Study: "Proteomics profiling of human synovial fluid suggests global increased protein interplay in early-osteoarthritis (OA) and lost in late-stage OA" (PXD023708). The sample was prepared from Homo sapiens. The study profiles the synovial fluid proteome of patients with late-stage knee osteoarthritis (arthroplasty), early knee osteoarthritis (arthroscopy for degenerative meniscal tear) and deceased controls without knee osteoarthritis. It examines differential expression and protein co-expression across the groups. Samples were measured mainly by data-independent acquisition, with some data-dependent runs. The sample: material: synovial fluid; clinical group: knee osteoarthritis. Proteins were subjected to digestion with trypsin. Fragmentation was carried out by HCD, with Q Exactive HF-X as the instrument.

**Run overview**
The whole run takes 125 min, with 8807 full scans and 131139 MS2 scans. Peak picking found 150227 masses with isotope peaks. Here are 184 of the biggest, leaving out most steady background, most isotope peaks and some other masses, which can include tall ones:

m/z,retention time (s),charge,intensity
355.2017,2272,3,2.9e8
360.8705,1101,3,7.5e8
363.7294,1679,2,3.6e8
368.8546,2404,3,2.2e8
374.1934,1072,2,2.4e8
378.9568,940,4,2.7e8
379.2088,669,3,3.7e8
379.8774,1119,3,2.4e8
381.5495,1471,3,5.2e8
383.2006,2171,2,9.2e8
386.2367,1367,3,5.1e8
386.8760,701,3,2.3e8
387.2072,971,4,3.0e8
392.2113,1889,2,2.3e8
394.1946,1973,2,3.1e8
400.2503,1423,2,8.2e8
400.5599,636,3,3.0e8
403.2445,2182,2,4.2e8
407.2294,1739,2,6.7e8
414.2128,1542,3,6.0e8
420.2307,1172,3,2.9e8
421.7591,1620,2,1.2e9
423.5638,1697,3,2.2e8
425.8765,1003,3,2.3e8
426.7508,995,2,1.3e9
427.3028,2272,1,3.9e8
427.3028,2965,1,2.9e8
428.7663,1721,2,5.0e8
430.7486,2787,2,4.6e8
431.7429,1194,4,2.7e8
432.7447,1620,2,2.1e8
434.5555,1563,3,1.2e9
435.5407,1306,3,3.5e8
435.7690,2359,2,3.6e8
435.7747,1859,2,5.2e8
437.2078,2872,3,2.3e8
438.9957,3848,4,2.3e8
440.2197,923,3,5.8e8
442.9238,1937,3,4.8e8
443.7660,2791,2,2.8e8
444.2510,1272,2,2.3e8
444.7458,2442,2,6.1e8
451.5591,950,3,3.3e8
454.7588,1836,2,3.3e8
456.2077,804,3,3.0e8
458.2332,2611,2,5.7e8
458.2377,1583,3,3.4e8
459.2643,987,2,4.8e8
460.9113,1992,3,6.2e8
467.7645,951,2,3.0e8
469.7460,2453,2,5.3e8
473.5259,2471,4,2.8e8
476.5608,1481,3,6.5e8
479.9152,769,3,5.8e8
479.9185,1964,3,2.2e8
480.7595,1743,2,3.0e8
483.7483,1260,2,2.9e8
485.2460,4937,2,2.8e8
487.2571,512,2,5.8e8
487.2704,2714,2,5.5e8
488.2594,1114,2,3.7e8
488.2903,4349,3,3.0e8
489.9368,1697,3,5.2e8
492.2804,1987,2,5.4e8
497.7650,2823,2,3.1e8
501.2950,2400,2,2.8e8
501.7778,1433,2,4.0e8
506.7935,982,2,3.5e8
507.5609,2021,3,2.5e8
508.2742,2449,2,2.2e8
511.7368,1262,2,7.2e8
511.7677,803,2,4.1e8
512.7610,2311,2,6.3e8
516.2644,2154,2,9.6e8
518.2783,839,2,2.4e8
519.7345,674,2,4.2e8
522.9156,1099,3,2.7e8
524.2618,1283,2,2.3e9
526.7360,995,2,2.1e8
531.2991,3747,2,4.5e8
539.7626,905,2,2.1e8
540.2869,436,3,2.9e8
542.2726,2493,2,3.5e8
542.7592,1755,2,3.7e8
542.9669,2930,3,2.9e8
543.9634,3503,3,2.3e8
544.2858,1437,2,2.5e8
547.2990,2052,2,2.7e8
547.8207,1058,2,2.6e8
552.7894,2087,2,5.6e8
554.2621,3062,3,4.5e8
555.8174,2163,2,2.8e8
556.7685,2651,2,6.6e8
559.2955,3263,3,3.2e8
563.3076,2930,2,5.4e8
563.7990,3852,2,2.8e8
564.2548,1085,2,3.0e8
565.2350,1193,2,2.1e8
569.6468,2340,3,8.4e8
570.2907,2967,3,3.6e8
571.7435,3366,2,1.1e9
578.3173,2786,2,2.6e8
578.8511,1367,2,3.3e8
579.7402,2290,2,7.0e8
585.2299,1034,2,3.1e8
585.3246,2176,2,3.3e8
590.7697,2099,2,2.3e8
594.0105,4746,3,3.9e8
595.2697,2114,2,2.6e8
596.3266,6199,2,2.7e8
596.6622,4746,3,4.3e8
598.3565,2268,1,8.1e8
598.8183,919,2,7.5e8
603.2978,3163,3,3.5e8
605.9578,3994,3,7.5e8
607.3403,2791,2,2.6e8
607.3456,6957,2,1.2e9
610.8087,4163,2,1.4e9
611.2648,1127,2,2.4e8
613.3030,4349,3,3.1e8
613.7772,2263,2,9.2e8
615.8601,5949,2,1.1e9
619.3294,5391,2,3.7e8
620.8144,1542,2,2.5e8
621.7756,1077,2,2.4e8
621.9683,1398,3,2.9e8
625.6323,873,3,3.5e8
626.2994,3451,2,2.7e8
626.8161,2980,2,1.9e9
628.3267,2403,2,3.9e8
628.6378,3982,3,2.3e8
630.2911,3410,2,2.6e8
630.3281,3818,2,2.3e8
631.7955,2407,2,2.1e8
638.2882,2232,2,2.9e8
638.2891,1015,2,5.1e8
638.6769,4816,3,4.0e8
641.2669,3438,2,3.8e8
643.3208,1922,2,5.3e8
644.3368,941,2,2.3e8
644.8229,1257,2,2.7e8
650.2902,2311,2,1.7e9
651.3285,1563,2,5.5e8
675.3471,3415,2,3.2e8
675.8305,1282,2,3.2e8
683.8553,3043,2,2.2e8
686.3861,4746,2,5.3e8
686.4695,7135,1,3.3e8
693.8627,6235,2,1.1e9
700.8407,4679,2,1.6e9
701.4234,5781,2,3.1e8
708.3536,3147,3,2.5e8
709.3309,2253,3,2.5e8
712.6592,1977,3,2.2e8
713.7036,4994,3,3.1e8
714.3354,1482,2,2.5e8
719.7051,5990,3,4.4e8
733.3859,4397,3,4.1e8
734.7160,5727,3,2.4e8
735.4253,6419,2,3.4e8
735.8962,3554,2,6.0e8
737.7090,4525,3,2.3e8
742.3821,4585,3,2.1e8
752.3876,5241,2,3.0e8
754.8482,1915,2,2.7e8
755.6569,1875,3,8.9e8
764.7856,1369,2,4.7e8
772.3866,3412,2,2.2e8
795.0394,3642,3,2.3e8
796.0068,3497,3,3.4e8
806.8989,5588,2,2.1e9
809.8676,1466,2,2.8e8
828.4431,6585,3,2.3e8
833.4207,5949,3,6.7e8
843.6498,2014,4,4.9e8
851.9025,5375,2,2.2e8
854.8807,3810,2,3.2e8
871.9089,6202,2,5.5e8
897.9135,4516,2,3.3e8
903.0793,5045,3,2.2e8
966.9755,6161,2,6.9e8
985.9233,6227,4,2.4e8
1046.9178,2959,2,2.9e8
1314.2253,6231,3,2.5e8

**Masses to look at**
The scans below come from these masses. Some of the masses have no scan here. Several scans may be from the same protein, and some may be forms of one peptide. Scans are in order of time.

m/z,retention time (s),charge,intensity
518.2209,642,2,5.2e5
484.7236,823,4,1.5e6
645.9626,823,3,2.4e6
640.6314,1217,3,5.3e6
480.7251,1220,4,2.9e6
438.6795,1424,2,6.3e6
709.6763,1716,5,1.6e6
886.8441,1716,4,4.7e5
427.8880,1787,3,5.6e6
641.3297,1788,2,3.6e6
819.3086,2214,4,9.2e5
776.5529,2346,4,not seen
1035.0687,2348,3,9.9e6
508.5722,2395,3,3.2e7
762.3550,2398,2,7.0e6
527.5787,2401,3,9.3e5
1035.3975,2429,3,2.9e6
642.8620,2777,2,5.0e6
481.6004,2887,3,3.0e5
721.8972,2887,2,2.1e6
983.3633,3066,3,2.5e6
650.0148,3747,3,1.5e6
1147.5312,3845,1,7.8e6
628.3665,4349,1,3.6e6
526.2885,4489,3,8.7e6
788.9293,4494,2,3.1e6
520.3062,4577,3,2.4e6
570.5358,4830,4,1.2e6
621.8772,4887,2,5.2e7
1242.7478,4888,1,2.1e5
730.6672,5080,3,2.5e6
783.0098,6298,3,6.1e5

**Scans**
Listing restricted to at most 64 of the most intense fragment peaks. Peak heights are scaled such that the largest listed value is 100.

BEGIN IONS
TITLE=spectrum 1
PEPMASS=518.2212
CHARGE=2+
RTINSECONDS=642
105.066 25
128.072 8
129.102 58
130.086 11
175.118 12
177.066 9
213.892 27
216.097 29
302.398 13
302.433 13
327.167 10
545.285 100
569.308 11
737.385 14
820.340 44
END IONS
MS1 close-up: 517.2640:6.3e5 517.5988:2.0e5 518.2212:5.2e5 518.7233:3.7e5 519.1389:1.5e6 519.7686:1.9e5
Proposed peptide: SQC[Carbamidomethyl]DPC[Carbamidomethyl]LR
Probability: 70%
Assigned peaks:
m/z 175.118: y1
m/z 216.097: b2
m/z 545.285: y4
m/z 820.340: y6

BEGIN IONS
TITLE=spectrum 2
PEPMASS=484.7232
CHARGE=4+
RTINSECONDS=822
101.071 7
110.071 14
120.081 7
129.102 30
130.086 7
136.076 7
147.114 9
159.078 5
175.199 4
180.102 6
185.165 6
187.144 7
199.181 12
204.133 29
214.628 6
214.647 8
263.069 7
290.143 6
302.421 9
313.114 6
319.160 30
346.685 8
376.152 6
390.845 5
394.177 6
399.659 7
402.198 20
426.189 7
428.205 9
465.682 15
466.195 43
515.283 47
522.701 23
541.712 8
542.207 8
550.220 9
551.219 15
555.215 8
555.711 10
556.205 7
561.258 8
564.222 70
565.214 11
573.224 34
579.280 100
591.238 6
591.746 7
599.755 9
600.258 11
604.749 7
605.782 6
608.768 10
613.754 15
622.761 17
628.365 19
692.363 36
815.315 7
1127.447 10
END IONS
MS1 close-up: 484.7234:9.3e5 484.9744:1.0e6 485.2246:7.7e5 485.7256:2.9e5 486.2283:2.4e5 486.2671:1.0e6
Proposed peptide: KC[Carbamidomethyl]HTC[Carbamidomethyl]QN[Deamidated]GGTVILM[Oxidation]DGK
Probability: 95%
Assigned peaks:
m/z 101.071: Imm-Q
m/z 110.071: Imm-H
m/z 129.102: y1-H2O
m/z 130.086: y1-NH3
m/z 147.114: y1
m/z 204.133: y2
m/z 263.069: int M[Oxidation]D
m/z 290.143: y5(2+)
m/z 319.160: y3
m/z 346.685: y6(2+)
m/z 376.152: int LM[Oxidation]D
m/z 399.659: b6-NH3(2+)
m/z 402.198: y4-CH4SO
m/z 426.189: b3
m/z 465.682: b7(2+)
m/z 466.195: y4
m/z 515.283: y5-CH4SO
m/z 522.701: b9(2+)
m/z 564.222: b10-H2O(2+)
m/z 573.224: b10(2+)
m/z 579.280: y5
m/z 613.754: b11-H2O(2+)
m/z 622.761: b11(2+)
m/z 628.365: y6-CH4SO
m/z 692.363: y6
m/z 815.315: b6

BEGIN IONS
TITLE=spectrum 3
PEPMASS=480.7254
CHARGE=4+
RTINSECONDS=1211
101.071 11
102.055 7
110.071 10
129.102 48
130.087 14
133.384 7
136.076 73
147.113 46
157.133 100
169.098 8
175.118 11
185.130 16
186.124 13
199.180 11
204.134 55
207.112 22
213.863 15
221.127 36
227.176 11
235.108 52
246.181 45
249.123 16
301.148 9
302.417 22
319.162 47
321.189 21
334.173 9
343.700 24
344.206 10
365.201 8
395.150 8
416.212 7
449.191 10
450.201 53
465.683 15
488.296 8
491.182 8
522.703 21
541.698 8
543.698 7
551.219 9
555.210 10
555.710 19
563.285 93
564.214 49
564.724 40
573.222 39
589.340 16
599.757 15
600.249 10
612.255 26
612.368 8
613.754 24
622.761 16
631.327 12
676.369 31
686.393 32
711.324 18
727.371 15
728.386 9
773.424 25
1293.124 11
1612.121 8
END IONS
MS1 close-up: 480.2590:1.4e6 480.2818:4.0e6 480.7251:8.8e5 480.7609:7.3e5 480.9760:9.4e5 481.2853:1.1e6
Relative to scan 2, the neutral mass is about 15.99 Da lighter. Shared peaks include scan 2's b7(2+), b9(2+), b10(2+), b11(2+), y1, y2 and y3. Moved by the same mass: that scan's y4 to 450.201, y5 to 563.285, y6 to 676.369.
Proposed peptide: KC[Carbamidomethyl]HTC[Carbamidomethyl]QN[Deamidated]GGTVILMDGK
Probability: 95%
Assigned peaks:
m/z 101.071: Imm-Q
m/z 110.071: Imm-H
m/z 129.102: y1-H2O
m/z 130.087: y1-NH3
m/z 147.113: y1
m/z 186.124: y2-H2O
m/z 204.134: y2
m/z 301.148: y3-H2O
m/z 319.162: y3
m/z 450.201: y4
m/z 465.683: b7(2+)
m/z 522.703: b9(2+)
m/z 563.285: y5
m/z 573.222: b10(2+)
m/z 613.754: b11-H2O(2+)
m/z 622.761: b11(2+)
m/z 676.369: y6

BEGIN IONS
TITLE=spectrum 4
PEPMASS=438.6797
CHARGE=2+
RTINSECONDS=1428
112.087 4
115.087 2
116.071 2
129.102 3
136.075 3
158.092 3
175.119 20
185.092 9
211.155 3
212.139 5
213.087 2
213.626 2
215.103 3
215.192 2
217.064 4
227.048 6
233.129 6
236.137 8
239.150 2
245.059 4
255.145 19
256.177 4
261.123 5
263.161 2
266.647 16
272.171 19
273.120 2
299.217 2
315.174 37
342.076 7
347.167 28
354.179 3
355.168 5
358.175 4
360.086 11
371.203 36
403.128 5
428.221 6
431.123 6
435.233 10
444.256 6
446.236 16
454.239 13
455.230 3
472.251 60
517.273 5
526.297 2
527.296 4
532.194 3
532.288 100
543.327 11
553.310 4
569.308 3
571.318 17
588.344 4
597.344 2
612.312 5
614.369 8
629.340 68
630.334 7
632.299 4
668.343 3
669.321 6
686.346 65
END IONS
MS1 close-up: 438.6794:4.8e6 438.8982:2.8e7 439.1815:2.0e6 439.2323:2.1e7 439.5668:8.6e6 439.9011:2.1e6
Proposed peptide: C[Pyro-carbamidomethyl]TDAVGDR
Probability: 75%
Assigned peaks:
m/z 112.087: Imm-R-NH3
m/z 158.092: y1-NH3
m/z 175.119: y1
m/z 217.064: a2
m/z 227.048: b2-H2O
m/z 245.059: b2
m/z 273.120: y2-NH3
m/z 342.076: b3-H2O
m/z 347.167: y3
m/z 358.175: y7-H2O(2+)
m/z 360.086: b3
m/z 403.128: a4
m/z 428.221: y4-H2O
m/z 431.123: b4
m/z 446.236: y4
m/z 517.273: y5
m/z 632.299: y6

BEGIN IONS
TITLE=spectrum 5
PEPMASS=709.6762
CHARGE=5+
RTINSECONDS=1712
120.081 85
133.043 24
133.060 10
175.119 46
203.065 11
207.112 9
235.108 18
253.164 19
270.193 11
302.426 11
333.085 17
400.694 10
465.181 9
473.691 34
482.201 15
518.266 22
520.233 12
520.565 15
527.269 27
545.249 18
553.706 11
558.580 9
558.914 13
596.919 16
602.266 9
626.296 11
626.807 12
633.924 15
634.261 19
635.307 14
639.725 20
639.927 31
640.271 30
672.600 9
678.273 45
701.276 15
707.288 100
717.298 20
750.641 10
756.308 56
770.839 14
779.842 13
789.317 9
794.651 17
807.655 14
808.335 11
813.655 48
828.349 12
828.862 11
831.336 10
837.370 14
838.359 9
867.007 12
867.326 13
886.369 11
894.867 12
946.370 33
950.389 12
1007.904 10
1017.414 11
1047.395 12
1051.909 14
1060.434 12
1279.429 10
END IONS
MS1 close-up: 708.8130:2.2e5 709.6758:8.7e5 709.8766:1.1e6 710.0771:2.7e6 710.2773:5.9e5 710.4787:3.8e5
Proposed peptide: LRC[Carbamidomethyl]N[Deamidated]GDNDC[Carbamidomethyl]GDFSDEDDC[Carbamidomethyl]ESEPRPPC[Carbamidomethyl]RDR
Probability: 99%
Assigned peaks:
m/z 120.081: Imm-F
m/z 133.043: Imm-C(cam)
m/z 175.119: y1
m/z 203.065: int SD
m/z 207.112: int FS-CO
m/z 235.108: int FS
m/z 253.164: b2-NH3
m/z 270.193: b2
m/z 333.085: int C[Carbamidomethyl]N[Deamidated]G
m/z 400.694: y6(2+)
m/z 465.181: b8-NH3(2+)
m/z 473.691: b8(2+)
m/z 518.266: y8-H2O(2+)
m/z 520.233: y12(3+)
m/z 520.565: y12(3+)+i
m/z 527.269: y8(2+)
m/z 545.249: b4
m/z 553.706: b9(2+)
m/z 558.580: y13(3+)
m/z 558.914: y13(3+)+i
m/z 596.919: y14(3+)
m/z 602.266: b5
m/z 626.296: y10-H2O(2+)
m/z 626.807: y10-NH3(2+)
m/z 635.307: y10(2+)
m/z 639.725: b11(2+)
m/z 639.927: y15(3+)
m/z 678.273: y16(3+)
m/z 707.288: y17(3+)
m/z 717.298: b6
m/z 756.308: y18(3+)
m/z 770.839: y12-H2O(2+)
m/z 779.842: y12(2+)
m/z 794.651: y19(3+)
m/z 813.655: y20(3+)
m/z 828.349: y13-H2O(2+)
m/z 828.862: y13-NH3(2+)
m/z 831.336: b7
m/z 837.370: y13(2+)
m/z 867.007: y21(3+)
m/z 886.369: y14-NH3(2+)
m/z 894.867: y14(2+)
m/z 946.370: b8
m/z 950.389: y15-H2O(2+)
m/z 1007.904: y16-H2O(2+)
m/z 1051.909: y17-NH3(2+)
m/z 1060.434: y17(2+)

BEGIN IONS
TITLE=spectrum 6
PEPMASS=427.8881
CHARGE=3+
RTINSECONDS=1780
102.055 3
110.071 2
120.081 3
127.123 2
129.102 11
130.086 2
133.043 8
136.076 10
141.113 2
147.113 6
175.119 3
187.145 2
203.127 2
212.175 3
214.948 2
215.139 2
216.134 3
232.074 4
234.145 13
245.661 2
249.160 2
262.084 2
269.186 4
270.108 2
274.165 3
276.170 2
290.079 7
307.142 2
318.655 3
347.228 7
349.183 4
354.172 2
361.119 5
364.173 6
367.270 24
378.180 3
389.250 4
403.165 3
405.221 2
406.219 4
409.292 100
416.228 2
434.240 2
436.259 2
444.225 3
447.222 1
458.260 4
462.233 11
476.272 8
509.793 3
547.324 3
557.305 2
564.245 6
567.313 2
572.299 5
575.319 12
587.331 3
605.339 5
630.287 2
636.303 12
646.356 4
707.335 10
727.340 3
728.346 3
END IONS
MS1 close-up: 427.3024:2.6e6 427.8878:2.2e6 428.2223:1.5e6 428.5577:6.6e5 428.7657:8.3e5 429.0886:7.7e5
Proposed peptide: KFEGIAC[Carbamidomethyl]EISK
Probability: 99%
Assigned peaks:
m/z 102.055: Imm-E
m/z 120.081: Imm-F
m/z 129.102: y1-H2O
m/z 130.086: y1-NH3
m/z 133.043: Imm-C(cam)
m/z 147.113: y1
m/z 216.134: y2-H2O
m/z 234.145: y2
m/z 276.170: b2
m/z 318.655: y5(2+)
m/z 347.228: y3
m/z 354.172: y6(2+)
m/z 361.119: int AC[Carbamidomethyl]E
m/z 403.165: int C[Carbamidomethyl]EI
m/z 405.221: b3
m/z 434.240: a4
m/z 444.225: b4-H2O
m/z 447.222: int FEGI
m/z 458.260: y4-H2O
m/z 462.233: b4
m/z 476.272: y4
m/z 547.324: a5
m/z 557.305: b5-H2O
m/z 575.319: b5
m/z 636.303: y5
m/z 646.356: b6
m/z 707.335: y6

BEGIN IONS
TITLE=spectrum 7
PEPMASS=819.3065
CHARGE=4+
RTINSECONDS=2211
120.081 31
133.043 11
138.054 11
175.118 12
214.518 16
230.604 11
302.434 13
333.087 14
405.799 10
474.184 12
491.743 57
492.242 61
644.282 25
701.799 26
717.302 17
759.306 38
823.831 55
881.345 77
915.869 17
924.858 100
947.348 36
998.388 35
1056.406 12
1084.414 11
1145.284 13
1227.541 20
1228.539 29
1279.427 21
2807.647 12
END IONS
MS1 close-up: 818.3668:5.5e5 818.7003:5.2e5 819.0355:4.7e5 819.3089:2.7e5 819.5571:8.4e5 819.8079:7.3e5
Proposed peptide: LRC[Carbamidomethyl]N[Deamidated]GDN[Deamidated]DC[Carbamidomethyl]GDFSDEDDC[Carbamidomethyl]ESEPRPPC[Carbamidomethyl]R
Probability: 85%
Assigned peaks:
m/z 120.081: Imm-F
m/z 133.043: Imm-C(cam)
m/z 175.118: y1
m/z 333.087: int C[Carbamidomethyl]N[Deamidated]G
m/z 474.184: b8(2+)
m/z 644.282: y10(2+)
m/z 701.799: y11(2+)
m/z 717.302: b6
m/z 759.306: y12(2+)
m/z 823.831: y13(2+)
m/z 881.345: y14(2+)
m/z 924.858: y15(2+)
m/z 947.348: b8
m/z 998.388: y16(2+)
m/z 1084.414: y18(2+)
m/z 1279.427: b11

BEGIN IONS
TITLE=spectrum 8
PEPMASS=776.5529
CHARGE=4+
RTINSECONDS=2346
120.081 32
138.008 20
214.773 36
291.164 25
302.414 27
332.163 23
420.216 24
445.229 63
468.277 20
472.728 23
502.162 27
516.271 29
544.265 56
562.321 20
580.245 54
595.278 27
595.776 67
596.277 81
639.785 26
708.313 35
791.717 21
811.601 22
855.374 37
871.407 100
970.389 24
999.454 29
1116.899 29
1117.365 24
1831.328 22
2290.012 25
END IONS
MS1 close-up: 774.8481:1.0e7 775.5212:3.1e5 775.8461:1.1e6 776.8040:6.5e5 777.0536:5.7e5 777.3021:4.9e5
Proposed peptide: RQC[Carbamidomethyl]VPTEPC[Carbamidomethyl]EDAEDDC[Carbamidomethyl]GNDFQC[Carbamidomethyl]STGR
Probability: 90%
Assigned peaks:
m/z 120.081: Imm-F
m/z 420.216: y4
m/z 502.162: int PC[Carbamidomethyl]ED
m/z 516.271: a4
m/z 544.265: b4
m/z 580.245: y5
m/z 708.313: y6
m/z 855.374: y7
m/z 871.407: b7
m/z 970.389: y8
m/z 1116.899: y19(2+)

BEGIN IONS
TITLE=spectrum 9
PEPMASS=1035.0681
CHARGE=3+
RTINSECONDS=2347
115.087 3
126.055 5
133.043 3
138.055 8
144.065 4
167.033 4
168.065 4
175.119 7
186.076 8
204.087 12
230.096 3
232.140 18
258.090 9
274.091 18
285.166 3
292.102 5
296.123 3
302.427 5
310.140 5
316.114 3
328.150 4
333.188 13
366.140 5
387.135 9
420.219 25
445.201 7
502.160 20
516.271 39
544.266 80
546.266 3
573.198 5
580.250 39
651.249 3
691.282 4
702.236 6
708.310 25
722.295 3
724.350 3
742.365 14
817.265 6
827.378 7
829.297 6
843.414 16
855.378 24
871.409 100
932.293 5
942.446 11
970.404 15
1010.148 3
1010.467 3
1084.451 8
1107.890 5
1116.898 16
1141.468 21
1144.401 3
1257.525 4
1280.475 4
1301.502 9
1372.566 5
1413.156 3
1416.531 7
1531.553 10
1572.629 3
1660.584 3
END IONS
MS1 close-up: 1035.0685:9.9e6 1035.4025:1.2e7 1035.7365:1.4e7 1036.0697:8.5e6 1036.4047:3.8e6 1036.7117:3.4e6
Same neutral mass as scan 8, at another charge and at about the same time. Shared peaks include that scan's b4, b7, y4, y5, y6, y7, y8 and y19(2+).
Proposed peptide: RQC[Carbamidomethyl]VPTEPC[Carbamidomethyl]EDAEDDC[Carbamidomethyl]GNDFQC[Carbamidomethyl]STGR
Probability: 99%
Assigned peaks:
m/z 133.043: Imm-C(cam)
m/z 175.119: y1
m/z 230.096: int PC[Carbamidomethyl]-CO
m/z 232.140: y2
m/z 258.090: int PC[Carbamidomethyl]
m/z 285.166: b2
m/z 310.140: int PTE-H2O
m/z 316.114: int EDA
m/z 328.150: int PTE
m/z 333.188: y3
m/z 387.135: int EPC[Carbamidomethyl]
m/z 420.219: y4
m/z 445.201: b3
m/z 502.160: int PC[Carbamidomethyl]ED
m/z 516.271: a4
m/z 544.266: b4
m/z 573.198: int PC[Carbamidomethyl]EDA
m/z 580.250: y5
m/z 651.249: y11(2+)
m/z 691.282: y6-NH3
m/z 702.236: int PC[Carbamidomethyl]EDAE
m/z 708.310: y6
m/z 724.350: b6-H2O
m/z 742.365: b6
m/z 843.414: a7
m/z 855.378: y7
m/z 871.409: b7
m/z 970.404: y8
m/z 1084.451: y9
m/z 1107.890: y19-H2O(2+)
m/z 1116.898: y19(2+)
m/z 1141.468: y10
m/z 1257.525: b10
m/z 1280.475: y22(2+)
m/z 1301.502: y11
m/z 1372.566: b11
m/z 1416.531: y12
m/z 1531.553: y13
m/z 1572.629: b13
m/z 1660.584: y14

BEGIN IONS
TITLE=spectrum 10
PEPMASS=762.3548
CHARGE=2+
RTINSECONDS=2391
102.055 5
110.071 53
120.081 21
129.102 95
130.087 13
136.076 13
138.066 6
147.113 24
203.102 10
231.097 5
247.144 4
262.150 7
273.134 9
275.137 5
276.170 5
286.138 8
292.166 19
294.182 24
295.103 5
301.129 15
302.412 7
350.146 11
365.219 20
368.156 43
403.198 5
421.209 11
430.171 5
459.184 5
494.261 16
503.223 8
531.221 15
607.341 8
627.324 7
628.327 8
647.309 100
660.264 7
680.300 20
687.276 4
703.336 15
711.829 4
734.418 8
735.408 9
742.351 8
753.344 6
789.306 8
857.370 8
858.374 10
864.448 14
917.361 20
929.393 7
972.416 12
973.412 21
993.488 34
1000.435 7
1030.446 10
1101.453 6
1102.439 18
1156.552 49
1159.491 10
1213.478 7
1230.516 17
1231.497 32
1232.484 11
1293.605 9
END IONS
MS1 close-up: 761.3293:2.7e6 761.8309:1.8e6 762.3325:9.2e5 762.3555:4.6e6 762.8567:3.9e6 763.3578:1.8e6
Proposed peptide: TEHYEEQIEAFK
Probability: 99%
Assigned peaks:
m/z 102.055: Imm-E
m/z 110.071: Imm-H
m/z 120.081: Imm-F
m/z 129.102: y1-H2O
m/z 130.087: y1-NH3
m/z 136.076: Imm-Y
m/z 147.113: y1
m/z 203.102: a2
m/z 231.097: b2
m/z 273.134: int HY-CO
m/z 276.170: y2-H2O
m/z 294.182: y2
m/z 301.129: int HY
m/z 350.146: b3-H2O
m/z 365.219: y3
m/z 368.156: b3
m/z 430.171: int EHY
m/z 459.184: b7(2+)
m/z 494.261: y4
m/z 503.223: a4
m/z 531.221: b4
m/z 607.341: y5
m/z 647.309: y10(2+)
m/z 660.264: b5
m/z 680.300: b11-H2O(2+)
m/z 711.829: y11(2+)
m/z 735.408: y6
m/z 753.344: precursor-H2O(2+)
m/z 789.306: b6
m/z 864.448: y7
m/z 917.361: b7
m/z 993.488: y8
m/z 1030.446: b8
m/z 1156.552: y9
m/z 1159.491: b9
m/z 1230.516: b10
m/z 1293.605: y10

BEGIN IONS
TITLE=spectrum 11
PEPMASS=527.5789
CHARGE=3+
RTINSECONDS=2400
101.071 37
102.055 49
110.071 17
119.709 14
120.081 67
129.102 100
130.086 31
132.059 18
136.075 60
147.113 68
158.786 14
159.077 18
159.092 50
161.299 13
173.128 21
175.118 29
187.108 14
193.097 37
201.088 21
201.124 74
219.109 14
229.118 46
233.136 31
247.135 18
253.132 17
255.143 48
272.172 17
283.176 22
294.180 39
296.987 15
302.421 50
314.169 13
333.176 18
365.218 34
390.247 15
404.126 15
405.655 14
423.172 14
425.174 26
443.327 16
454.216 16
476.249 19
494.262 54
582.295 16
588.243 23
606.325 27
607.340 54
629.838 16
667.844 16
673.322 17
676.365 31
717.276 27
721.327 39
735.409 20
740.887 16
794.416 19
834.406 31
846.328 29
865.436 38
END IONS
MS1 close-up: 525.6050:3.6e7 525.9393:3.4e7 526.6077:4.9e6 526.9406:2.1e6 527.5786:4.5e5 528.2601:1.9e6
Proposed peptide: TEH[Carbamidomethyl]YEEQIEAFK
Probability: 45%
Other possibilities: [Carbamidomethyl]-TEHYEEQIEAFK - 35%; TE[Carbamidomethyl]HYEEQIEAFK - 5%
Too few site-determining ions to place the modification firmly.
Assigned peaks, assuming the first:
m/z 101.071: Imm-Q
m/z 102.055: Imm-E
m/z 110.071: Imm-H
m/z 120.081: Imm-F
m/z 129.102: y1-H2O
m/z 130.086: y1-NH3
m/z 136.075: Imm-Y
m/z 147.113: y1
m/z 294.180: y2
m/z 314.169: int IEA
m/z 365.218: y3
m/z 425.174: b3
m/z 476.249: y4-H2O
m/z 494.262: y4
m/z 588.243: b4
m/z 607.340: y5
m/z 717.276: b5
m/z 735.409: y6
m/z 846.328: b6

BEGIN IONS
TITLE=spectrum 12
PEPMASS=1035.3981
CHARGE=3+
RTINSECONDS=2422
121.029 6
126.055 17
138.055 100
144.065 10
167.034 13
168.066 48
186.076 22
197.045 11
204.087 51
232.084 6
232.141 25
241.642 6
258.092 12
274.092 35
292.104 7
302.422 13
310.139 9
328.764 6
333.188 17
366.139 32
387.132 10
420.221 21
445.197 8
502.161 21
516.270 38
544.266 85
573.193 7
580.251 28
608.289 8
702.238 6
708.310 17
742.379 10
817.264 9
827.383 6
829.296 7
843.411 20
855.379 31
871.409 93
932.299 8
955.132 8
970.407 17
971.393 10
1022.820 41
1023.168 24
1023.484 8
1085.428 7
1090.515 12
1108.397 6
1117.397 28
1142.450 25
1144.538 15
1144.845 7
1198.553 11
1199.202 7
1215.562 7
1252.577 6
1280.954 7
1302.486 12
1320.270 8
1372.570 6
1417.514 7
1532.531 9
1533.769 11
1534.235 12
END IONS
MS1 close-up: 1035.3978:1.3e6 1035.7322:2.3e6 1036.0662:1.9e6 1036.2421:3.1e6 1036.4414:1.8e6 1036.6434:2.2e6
Relative to scan 8, the neutral mass is about 0.99 Da heavier. Recurring here: scan 8's b4, b7, y4, y5, y6, y7 and y8. Moved by the same mass, divided by the ion's charge: scan 8's y19(2+) to 1117.397.
Proposed peptide: RQC[Carbamidomethyl]VPTEPC[Carbamidomethyl]EDAEDDC[Carbamidomethyl]GN[Deamidated]DFQC[Carbamidomethyl]STGR
Probability: 98%
Assigned peaks:
m/z 232.141: y2
m/z 333.188: y3
m/z 387.132: int EPC[Carbamidomethyl]
m/z 420.221: y4
m/z 445.197: b3
m/z 502.161: int PC[Carbamidomethyl]ED
m/z 516.270: a4
m/z 544.266: b4
m/z 573.193: int PC[Carbamidomethyl]EDA
m/z 580.251: y5
m/z 702.238: int PC[Carbamidomethyl]EDAE
m/z 708.310: y6
m/z 843.411: a7
m/z 855.379: y7
m/z 871.409: b7
m/z 970.407: y8
m/z 1085.428: y9
m/z 1108.397: y19-H2O(2+)
m/z 1117.397: y19(2+)
m/z 1142.450: y10
m/z 1280.954: y22(2+)
m/z 1302.486: y11
m/z 1372.570: b11
m/z 1417.514: y12
m/z 1532.531: y13

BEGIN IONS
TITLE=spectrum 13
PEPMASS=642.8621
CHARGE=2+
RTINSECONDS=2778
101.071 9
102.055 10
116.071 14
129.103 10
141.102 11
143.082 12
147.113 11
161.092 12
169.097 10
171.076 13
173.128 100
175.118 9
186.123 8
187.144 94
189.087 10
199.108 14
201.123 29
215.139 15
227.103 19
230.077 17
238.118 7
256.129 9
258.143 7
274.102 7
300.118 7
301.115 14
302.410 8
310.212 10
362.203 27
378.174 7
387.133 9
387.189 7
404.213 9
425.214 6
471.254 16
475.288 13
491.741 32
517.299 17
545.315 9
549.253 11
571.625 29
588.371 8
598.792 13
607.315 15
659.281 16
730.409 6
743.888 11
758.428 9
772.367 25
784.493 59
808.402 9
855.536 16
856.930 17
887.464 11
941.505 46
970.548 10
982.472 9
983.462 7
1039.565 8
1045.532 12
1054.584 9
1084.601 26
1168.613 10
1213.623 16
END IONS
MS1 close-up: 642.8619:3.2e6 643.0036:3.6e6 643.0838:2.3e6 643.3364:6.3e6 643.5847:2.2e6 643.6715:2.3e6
Proposed peptide: SINDAPVLISQK
Probability: 99%
Assigned peaks:
m/z 101.071: Imm-Q
m/z 129.103: y1-H2O
m/z 147.113: y1
m/z 173.128: a2
m/z 201.123: b2
m/z 258.143: y2-NH3
m/z 301.115: int NDA
m/z 310.212: int PVL
m/z 362.203: y3
m/z 475.288: y4
m/z 588.371: y5
m/z 784.493: y7
m/z 855.536: y8
m/z 970.548: y9
m/z 1084.601: y10

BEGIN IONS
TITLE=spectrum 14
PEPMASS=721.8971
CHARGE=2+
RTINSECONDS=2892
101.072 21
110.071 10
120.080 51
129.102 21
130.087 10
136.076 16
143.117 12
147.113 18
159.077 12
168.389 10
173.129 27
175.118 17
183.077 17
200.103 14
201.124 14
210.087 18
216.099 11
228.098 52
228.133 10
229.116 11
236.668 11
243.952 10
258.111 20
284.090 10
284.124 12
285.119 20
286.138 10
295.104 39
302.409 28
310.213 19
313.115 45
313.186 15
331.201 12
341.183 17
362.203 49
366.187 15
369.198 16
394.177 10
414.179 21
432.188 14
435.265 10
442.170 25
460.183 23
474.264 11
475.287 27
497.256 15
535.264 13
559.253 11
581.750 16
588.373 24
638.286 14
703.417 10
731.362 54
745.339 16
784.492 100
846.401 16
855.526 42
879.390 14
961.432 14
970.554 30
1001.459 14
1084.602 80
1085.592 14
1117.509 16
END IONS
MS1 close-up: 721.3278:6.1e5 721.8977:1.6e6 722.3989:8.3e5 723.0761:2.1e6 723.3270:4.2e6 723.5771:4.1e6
Relative to scan 13, this peptide measures about 158.07 Da heavier. Recurring here: that scan's y1, y3, y4, y5, y7, y8, y9 and y10.
Proposed peptide: ASSINDAPVLISQK
Probability: 99%
Assigned peaks:
m/z 101.072: Imm-Q
m/z 129.102: y1-H2O
m/z 130.087: y1-NH3
m/z 147.113: y1
m/z 159.077: b2
m/z 228.098: b3-H2O
m/z 284.124: int DAP
m/z 310.213: int PVL
m/z 341.183: b4-H2O
m/z 362.203: y3
m/z 475.287: y4
m/z 588.373: y5
m/z 784.492: y7
m/z 855.526: y8
m/z 970.554: y9
m/z 1084.602: y10

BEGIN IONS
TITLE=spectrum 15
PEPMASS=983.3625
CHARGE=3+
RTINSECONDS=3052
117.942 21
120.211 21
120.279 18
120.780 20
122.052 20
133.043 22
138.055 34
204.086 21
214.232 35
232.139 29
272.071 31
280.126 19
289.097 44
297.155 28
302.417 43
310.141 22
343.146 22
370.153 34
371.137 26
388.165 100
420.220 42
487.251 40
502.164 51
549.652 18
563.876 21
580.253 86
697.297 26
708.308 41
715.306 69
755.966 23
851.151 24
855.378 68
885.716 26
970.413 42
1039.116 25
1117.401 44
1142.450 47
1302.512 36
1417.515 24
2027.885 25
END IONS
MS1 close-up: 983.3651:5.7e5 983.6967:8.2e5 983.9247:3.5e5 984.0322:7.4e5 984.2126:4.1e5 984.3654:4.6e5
Compared with scan 12, this peptide measures about 156.11 Da lighter. Recurring here: scan 12's y4, y5, y6, y7, y8, y10, y12 and y19(2+). Moved by the same mass: scan 12's b3 to 289.097 (b2 here), b4 to 388.165 (b3 here), b7 to 715.306 (b6 here).
Proposed peptide: QC[Carbamidomethyl]VPTEPC[Carbamidomethyl]EDAEDDC[Carbamidomethyl]GN[Deamidated]DFQC[Carbamidomethyl]STGR
Probability: 90%
Assigned peaks:
m/z 133.043: Imm-C(cam)
m/z 232.139: y2
m/z 272.071: b2-NH3
m/z 289.097: b2
m/z 370.153: b3-H2O
m/z 371.137: b3-NH3
m/z 388.165: b3
m/z 420.220: y4
m/z 502.164: int PC[Carbamidomethyl]ED
m/z 580.253: y5
m/z 697.297: b6-H2O
m/z 708.308: y6
m/z 715.306: b6
m/z 855.378: y7
m/z 970.413: y8
m/z 1117.401: y19(2+)
m/z 1142.450: y10
m/z 1417.515: y12

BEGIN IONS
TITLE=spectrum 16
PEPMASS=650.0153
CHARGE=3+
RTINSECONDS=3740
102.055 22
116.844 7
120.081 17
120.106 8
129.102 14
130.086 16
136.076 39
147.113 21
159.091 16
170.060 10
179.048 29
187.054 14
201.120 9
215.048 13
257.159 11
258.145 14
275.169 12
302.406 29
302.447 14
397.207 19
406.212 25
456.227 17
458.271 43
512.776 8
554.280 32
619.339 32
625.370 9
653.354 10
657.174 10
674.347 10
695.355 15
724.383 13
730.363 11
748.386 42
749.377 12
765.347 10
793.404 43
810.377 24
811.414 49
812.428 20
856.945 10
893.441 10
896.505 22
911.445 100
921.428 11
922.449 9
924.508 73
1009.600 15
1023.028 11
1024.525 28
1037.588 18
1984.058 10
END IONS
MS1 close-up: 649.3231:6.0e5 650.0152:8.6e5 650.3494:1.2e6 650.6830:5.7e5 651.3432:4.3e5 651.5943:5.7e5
Proposed peptide: RPWNVASLIYETK[Carbamidomethyl]GEK
Probability: 70%
Assigned peaks:
m/z 102.055: Imm-E
m/z 129.102: y1-H2O
m/z 130.086: y1-NH3
m/z 136.076: Imm-Y
m/z 147.113: y1
m/z 159.091: Imm-W
m/z 258.145: y2-H2O
m/z 397.207: b7-H2O(2+)
m/z 406.212: b7(2+)
m/z 456.227: y7(2+)
m/z 512.776: y8(2+)
m/z 554.280: b4
m/z 619.339: y5
m/z 653.354: b5
m/z 724.383: b6
m/z 730.363: y6-H2O
m/z 748.386: y6
m/z 793.404: b7-H2O
m/z 811.414: b7
m/z 893.441: y7-H2O
m/z 896.505: a8
m/z 911.445: y7
m/z 924.508: b8
m/z 1024.525: y8
m/z 1037.588: b9

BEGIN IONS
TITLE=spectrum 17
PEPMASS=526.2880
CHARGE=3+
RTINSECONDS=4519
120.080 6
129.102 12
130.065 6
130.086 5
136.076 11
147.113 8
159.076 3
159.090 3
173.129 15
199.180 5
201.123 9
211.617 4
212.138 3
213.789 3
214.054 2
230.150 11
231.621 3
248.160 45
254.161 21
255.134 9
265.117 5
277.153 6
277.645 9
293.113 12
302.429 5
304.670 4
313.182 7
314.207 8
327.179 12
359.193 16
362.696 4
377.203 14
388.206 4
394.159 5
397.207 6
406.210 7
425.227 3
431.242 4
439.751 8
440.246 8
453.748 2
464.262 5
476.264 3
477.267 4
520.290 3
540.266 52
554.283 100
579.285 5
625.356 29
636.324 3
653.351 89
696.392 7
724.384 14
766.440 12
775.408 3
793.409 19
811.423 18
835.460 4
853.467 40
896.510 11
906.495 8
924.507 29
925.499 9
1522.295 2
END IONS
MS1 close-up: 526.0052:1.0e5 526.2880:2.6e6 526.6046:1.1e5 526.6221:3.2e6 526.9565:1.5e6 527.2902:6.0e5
Proposed peptide: RPWNVASLIYETK
Probability: 99%
Assigned peaks:
m/z 129.102: y1-H2O
m/z 130.086: y1-NH3
m/z 136.076: Imm-Y
m/z 147.113: y1
m/z 159.076: int AS
m/z 159.090: Imm-W
m/z 173.129: int SL-CO
m/z 201.123: int SL
m/z 211.617: b3-H2O(2+)
m/z 230.150: y2-H2O
m/z 248.160: y2
m/z 254.161: b2
m/z 265.117: int YE-CO
m/z 277.153: int IY
m/z 277.645: b4(2+)
m/z 293.113: int YE
m/z 314.207: int SLI
m/z 327.179: b5(2+)
m/z 359.193: y3-H2O
m/z 362.696: b6(2+)
m/z 377.203: y3
m/z 394.159: int YET
m/z 397.207: b7-H2O(2+)
m/z 406.210: b7(2+)
m/z 453.748: b8-H2O(2+)
m/z 477.267: int SLIY
m/z 540.266: y4
m/z 554.283: b4
m/z 625.356: a5
m/z 636.324: b5-NH3
m/z 653.351: b5
m/z 696.392: a6
m/z 724.384: b6
m/z 766.440: y6
m/z 793.409: b7-H2O
m/z 811.423: b7
m/z 835.460: y7-H2O
m/z 853.467: y7
m/z 896.510: a8
m/z 906.495: b8-H2O
m/z 924.507: b8

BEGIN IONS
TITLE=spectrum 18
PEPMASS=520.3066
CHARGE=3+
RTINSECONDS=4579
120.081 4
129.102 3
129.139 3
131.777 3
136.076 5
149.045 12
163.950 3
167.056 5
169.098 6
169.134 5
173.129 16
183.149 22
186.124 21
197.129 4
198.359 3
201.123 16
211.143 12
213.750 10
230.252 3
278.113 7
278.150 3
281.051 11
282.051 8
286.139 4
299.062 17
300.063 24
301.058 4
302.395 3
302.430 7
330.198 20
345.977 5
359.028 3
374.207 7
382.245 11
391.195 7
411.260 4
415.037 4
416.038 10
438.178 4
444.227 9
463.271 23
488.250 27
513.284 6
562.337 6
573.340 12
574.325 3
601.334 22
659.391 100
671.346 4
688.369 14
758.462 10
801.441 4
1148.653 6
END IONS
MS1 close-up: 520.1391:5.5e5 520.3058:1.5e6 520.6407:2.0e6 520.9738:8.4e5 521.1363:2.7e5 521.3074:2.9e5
Proposed peptide: LSPIYNLVPVK[Carbamidomethyl]MK
Probability: 70%
Assigned peaks:
m/z 129.102: y1-H2O
m/z 136.076: Imm-Y
m/z 169.134: int VP-CO
m/z 173.129: a2
m/z 183.149: int PI-CO
m/z 197.129: int VP
m/z 201.123: b2
m/z 211.143: int PI
m/z 278.113: int YN
m/z 278.150: y2
m/z 330.198: y5(2+)
m/z 374.207: int PIY
m/z 382.245: int PVK[Carbamidomethyl]
m/z 391.195: int IYN
m/z 411.260: b4
m/z 463.271: y3
m/z 488.250: int PIYN
m/z 513.284: int PVK[Carbamidomethyl]M
m/z 562.337: y4
m/z 574.325: b5
m/z 601.334: int PIYNL
m/z 659.391: y5
m/z 671.346: b6-NH3
m/z 688.369: b6
m/z 758.462: y6
m/z 801.441: b7
m/z 1148.653: y9

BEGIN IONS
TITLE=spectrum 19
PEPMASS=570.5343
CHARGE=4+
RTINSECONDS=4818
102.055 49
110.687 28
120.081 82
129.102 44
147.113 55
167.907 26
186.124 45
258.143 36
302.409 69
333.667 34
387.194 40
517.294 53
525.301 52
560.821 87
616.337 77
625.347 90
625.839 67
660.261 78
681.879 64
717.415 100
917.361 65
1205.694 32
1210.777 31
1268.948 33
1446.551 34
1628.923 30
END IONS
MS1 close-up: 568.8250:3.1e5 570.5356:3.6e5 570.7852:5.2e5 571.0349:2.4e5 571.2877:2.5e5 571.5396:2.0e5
Proposed peptide: TEHYEEQIEAFK[Carbamidomethyl]SIIQEK
Probability: 40%
Assigned peaks:
m/z 102.055: Imm-E
m/z 120.081: Imm-F
m/z 129.102: y1-H2O
m/z 147.113: y1
m/z 258.143: y2-H2O
m/z 517.294: y4
m/z 525.301: y8(2+)
m/z 560.821: y9(2+)
m/z 616.337: y10-H2O(2+)
m/z 625.347: y10(2+)
m/z 660.261: b5
m/z 681.879: y11(2+)
m/z 717.415: y6
m/z 917.361: b7

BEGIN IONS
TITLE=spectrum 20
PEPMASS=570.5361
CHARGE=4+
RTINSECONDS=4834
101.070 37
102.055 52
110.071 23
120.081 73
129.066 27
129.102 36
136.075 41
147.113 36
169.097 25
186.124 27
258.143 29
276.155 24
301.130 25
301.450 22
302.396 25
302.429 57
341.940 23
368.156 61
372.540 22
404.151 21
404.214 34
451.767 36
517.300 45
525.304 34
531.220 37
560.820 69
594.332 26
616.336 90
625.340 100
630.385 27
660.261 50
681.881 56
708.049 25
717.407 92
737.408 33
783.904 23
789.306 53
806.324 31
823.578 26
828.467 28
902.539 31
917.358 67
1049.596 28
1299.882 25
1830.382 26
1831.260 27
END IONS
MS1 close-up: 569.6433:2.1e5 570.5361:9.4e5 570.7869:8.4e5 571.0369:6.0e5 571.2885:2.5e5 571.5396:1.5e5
Compared with scan 10, the neutral mass is about 755.42 Da heavier. Recurring here: scan 10's b3, b4, b5, b6, b7 and y1. Moved by the same mass: that scan's y2 to 1049.596 (y8 here).
Proposed peptide: TEHYEEQIEAFK[Carbamidomethyl]SIIQEK
Probability: 90%
Assigned peaks:
m/z 101.070: Imm-Q
m/z 102.055: Imm-E
m/z 110.071: Imm-H
m/z 120.081: Imm-F
m/z 129.102: y1-H2O
m/z 136.075: Imm-Y
m/z 147.113: y1
m/z 258.143: y2-H2O
m/z 276.155: y2
m/z 301.130: int HY
m/z 368.156: b3
m/z 404.214: y3
m/z 451.767: y7(2+)
m/z 517.300: y4
m/z 525.304: y8(2+)
m/z 531.220: b4
m/z 560.820: y9(2+)
m/z 616.336: y10-H2O(2+)
m/z 625.340: y10(2+)
m/z 630.385: y5
m/z 660.261: b5
m/z 681.881: y11(2+)
m/z 717.407: y6
m/z 737.408: y12-NH3(2+)
m/z 789.306: b6
m/z 902.539: y7
m/z 917.358: b7
m/z 1049.596: y8

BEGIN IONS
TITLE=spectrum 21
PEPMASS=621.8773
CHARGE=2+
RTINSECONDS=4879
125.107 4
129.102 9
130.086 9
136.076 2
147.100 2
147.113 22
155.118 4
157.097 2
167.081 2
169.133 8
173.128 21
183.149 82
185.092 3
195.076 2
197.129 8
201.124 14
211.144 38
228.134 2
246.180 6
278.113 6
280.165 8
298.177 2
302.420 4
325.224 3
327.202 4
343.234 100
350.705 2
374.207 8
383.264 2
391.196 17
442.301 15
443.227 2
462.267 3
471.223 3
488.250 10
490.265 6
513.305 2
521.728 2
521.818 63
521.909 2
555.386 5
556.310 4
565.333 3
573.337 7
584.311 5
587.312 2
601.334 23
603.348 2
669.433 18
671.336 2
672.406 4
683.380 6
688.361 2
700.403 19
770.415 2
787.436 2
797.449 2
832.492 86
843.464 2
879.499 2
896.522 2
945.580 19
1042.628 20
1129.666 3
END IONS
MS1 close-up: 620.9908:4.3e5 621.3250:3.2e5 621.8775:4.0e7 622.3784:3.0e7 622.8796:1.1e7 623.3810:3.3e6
Proposed peptide: LSPIYNLVPVK
Probability: 99%
Assigned peaks:
m/z 129.102: y1-H2O
m/z 130.086: y1-NH3
m/z 136.076: Imm-Y
m/z 147.113: y1
m/z 157.097: int SP-CO
m/z 167.081: int SP-H2O
m/z 169.133: int VP-CO
m/z 173.128: a2
m/z 183.149: int PI-CO
m/z 185.092: int SP
m/z 197.129: int VP
m/z 201.124: b2
m/z 211.144: int PI
m/z 228.134: int NL
m/z 246.180: y2
m/z 278.113: int YN
m/z 280.165: b3-H2O
m/z 298.177: b3
m/z 325.224: y3-H2O
m/z 327.202: int NLV
m/z 343.234: y3
m/z 374.207: int PIY
m/z 391.196: int IYN
m/z 442.301: y4
m/z 488.250: int PIYN
m/z 490.265: int YNLV
m/z 513.305: y9-NH3(2+)
m/z 521.818: y9(2+)
m/z 555.386: y5
m/z 556.310: b5-H2O
m/z 565.333: y10(2+)
m/z 601.334: int PIYNL
m/z 669.433: y6
m/z 671.336: b6-NH3
m/z 688.361: b6
m/z 700.403: int PIYNLV
m/z 832.492: y7
m/z 945.580: y8
m/z 1042.628: y9
m/z 1129.666: y10

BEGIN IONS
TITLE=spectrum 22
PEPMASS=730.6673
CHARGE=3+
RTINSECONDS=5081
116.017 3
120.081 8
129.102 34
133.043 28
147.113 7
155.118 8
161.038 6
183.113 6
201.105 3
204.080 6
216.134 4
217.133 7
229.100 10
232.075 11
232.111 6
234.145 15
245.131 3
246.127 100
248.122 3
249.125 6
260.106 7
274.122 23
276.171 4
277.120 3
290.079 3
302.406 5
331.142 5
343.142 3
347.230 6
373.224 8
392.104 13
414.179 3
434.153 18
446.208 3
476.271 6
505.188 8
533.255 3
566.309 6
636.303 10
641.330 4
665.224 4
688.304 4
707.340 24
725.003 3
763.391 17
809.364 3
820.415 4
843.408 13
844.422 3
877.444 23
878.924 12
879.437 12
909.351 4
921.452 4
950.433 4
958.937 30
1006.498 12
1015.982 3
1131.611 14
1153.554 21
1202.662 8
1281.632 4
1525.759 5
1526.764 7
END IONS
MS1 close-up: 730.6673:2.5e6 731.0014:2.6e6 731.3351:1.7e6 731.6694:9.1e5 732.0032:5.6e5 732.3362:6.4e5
Relative to scan 6, the neutral mass is about 908.34 Da heavier. Shared peaks include that scan's y1, y2, y3, y4, y5 and y6.
Proposed peptide: C[Carbamidomethyl]LC[Carbamidomethyl]AC[Carbamidomethyl]PFKFEGIAC[Carbamidomethyl]EISK
Probability: 99%
Assigned peaks:
m/z 120.081: Imm-F
m/z 129.102: y1-H2O
m/z 133.043: a1
m/z 147.113: y1
m/z 204.080: int C[Carbamidomethyl]A-CO
m/z 216.134: y2-H2O
m/z 217.133: int PF-CO
m/z 232.075: int C[Carbamidomethyl]A
m/z 234.145: y2
m/z 245.131: int PF
m/z 246.127: a2
m/z 249.125: int FE-CO
m/z 274.122: b2
m/z 276.171: int FK
m/z 277.120: int FE
m/z 290.079: int C[Carbamidomethyl]E
m/z 347.230: y3
m/z 373.224: int PFK
m/z 392.104: int C[Carbamidomethyl]AC[Carbamidomethyl]
m/z 434.153: b3
m/z 476.271: y4
m/z 505.188: b4
m/z 533.255: int C[Carbamidomethyl]PFK
m/z 636.303: y5
m/z 641.330: y11(2+)
m/z 665.224: b5
m/z 707.340: y6
m/z 763.391: y13(2+)
m/z 820.415: y7
m/z 843.408: y14(2+)
m/z 877.444: y8
m/z 878.924: y15(2+)
m/z 909.351: b7
m/z 950.433: y16-NH3(2+)
m/z 958.937: y16(2+)
m/z 1006.498: y9
m/z 1153.554: y10
m/z 1525.759: y13
m/z 1526.764: y13+i

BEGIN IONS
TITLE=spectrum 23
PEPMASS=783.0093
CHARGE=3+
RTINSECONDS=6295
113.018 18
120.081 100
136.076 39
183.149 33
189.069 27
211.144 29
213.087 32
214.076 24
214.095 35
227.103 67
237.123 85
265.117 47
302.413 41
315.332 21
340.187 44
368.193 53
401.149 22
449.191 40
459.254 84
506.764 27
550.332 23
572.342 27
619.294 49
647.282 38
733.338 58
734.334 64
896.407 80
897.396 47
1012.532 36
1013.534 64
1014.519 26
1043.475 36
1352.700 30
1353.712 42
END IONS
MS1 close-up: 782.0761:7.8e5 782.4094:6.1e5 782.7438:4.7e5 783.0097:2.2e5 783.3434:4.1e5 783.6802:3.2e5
Proposed peptide: GMDPLSTPFDNEFYNGLC[Carbamidomethyl]NR
Probability: 90%
Assigned peaks:
m/z 120.081: Imm-F
m/z 136.076: Imm-Y
m/z 189.069: b2
m/z 401.149: b4
m/z 449.191: y3
m/z 619.294: y5
m/z 733.338: y6
m/z 896.407: y7
m/z 1043.475: y8

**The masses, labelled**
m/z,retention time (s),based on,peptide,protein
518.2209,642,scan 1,SQC[Carbamidomethyl]DPC[Carbamidomethyl]LR (uncertain),"C9, if the peptide is right"
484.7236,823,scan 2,KC[Carbamidomethyl]HTC[Carbamidomethyl]QN[Deamidated]GGTVILM[Oxidation]DGK,C9
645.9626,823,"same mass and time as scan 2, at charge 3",KC[Carbamidomethyl]HTC[Carbamidomethyl]QN[Deamidated]GGTVILM[Oxidation]DGK,C9
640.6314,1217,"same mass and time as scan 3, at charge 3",KC[Carbamidomethyl]HTC[Carbamidomethyl]QN[Deamidated]GGTVILMDGK,C9
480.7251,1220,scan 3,KC[Carbamidomethyl]HTC[Carbamidomethyl]QN[Deamidated]GGTVILMDGK,C9
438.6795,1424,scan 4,C[Pyro-carbamidomethyl]TDAVGDR (uncertain),"C9, if the peptide is right"
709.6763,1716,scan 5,LRC[Carbamidomethyl]N[Deamidated]GDNDC[Carbamidomethyl]GDFSDEDDC[Carbamidomethyl]ESEPRPPC[Carbamidomethyl]RDR,C9
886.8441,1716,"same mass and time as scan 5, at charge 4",LRC[Carbamidomethyl]N[Deamidated]GDNDC[Carbamidomethyl]GDFSDEDDC[Carbamidomethyl]ESEPRPPC[Carbamidomethyl]RDR,C9
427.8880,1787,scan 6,KFEGIAC[Carbamidomethyl]EISK,C9
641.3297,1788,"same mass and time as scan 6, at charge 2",KFEGIAC[Carbamidomethyl]EISK,C9
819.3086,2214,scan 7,LRC[Carbamidomethyl]N[Deamidated]GDN[Deamidated]DC[Carbamidomethyl]GDFSDEDDC[Carbamidomethyl]ESEPRPPC[Carbamidomethyl]R,C9
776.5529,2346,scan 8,RQC[Carbamidomethyl]VPTEPC[Carbamidomethyl]EDAEDDC[Carbamidomethyl]GNDFQC[Carbamidomethyl]STGR,C9
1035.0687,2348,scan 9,RQC[Carbamidomethyl]VPTEPC[Carbamidomethyl]EDAEDDC[Carbamidomethyl]GNDFQC[Carbamidomethyl]STGR,C9
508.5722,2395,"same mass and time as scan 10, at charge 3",TEHYEEQIEAFK,C9
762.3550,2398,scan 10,TEHYEEQIEAFK,C9
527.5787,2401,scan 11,TEH[Carbamidomethyl]YEEQIEAFK (site uncertain),C9
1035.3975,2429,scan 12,RQC[Carbamidomethyl]VPTEPC[Carbamidomethyl]EDAEDDC[Carbamidomethyl]GN[Deamidated]DFQC[Carbamidomethyl]STGR,C9
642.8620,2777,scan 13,SINDAPVLISQK,C9
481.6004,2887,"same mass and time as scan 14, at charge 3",ASSINDAPVLISQK,C9
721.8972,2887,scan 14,ASSINDAPVLISQK,C9
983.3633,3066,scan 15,QC[Carbamidomethyl]VPTEPC[Carbamidomethyl]EDAEDDC[Carbamidomethyl]GN[Deamidated]DFQC[Carbamidomethyl]STGR,C9
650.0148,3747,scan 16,RPWNVASLIYETK[Carbamidomethyl]GEK (uncertain),"C9, if the peptide is right"
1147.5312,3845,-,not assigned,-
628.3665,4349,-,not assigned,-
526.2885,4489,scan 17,RPWNVASLIYETK,C9
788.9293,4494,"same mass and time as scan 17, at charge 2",RPWNVASLIYETK,C9
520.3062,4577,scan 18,LSPIYNLVPVK[Carbamidomethyl]MK (uncertain),"C9, if the peptide is right"
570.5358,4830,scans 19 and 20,TEHYEEQIEAFK[Carbamidomethyl]SIIQEK,C9
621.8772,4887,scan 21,LSPIYNLVPVK,C9
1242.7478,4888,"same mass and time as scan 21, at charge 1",LSPIYNLVPVK,C9
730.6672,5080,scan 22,C[Carbamidomethyl]LC[Carbamidomethyl]AC[Carbamidomethyl]PFKFEGIAC[Carbamidomethyl]EISK,C9
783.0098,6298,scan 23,GMDPLSTPFDNEFYNGLC[Carbamidomethyl]NR,C9

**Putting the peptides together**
- Scans 2, 3, 5, 6, 7, 8, 9, 10, 11, 12, 13, 14, 15, 17, 20, 21, 22 and 23: 14 peptides of Complement component C9 (C9, P02748). These scans cover residues 86-111, 117-145, 164-183, 195-207, 214-231, 459-483 and 509-543 of its 559 residues. Scans 1, 4, 16, 18 and 19 may belong here too.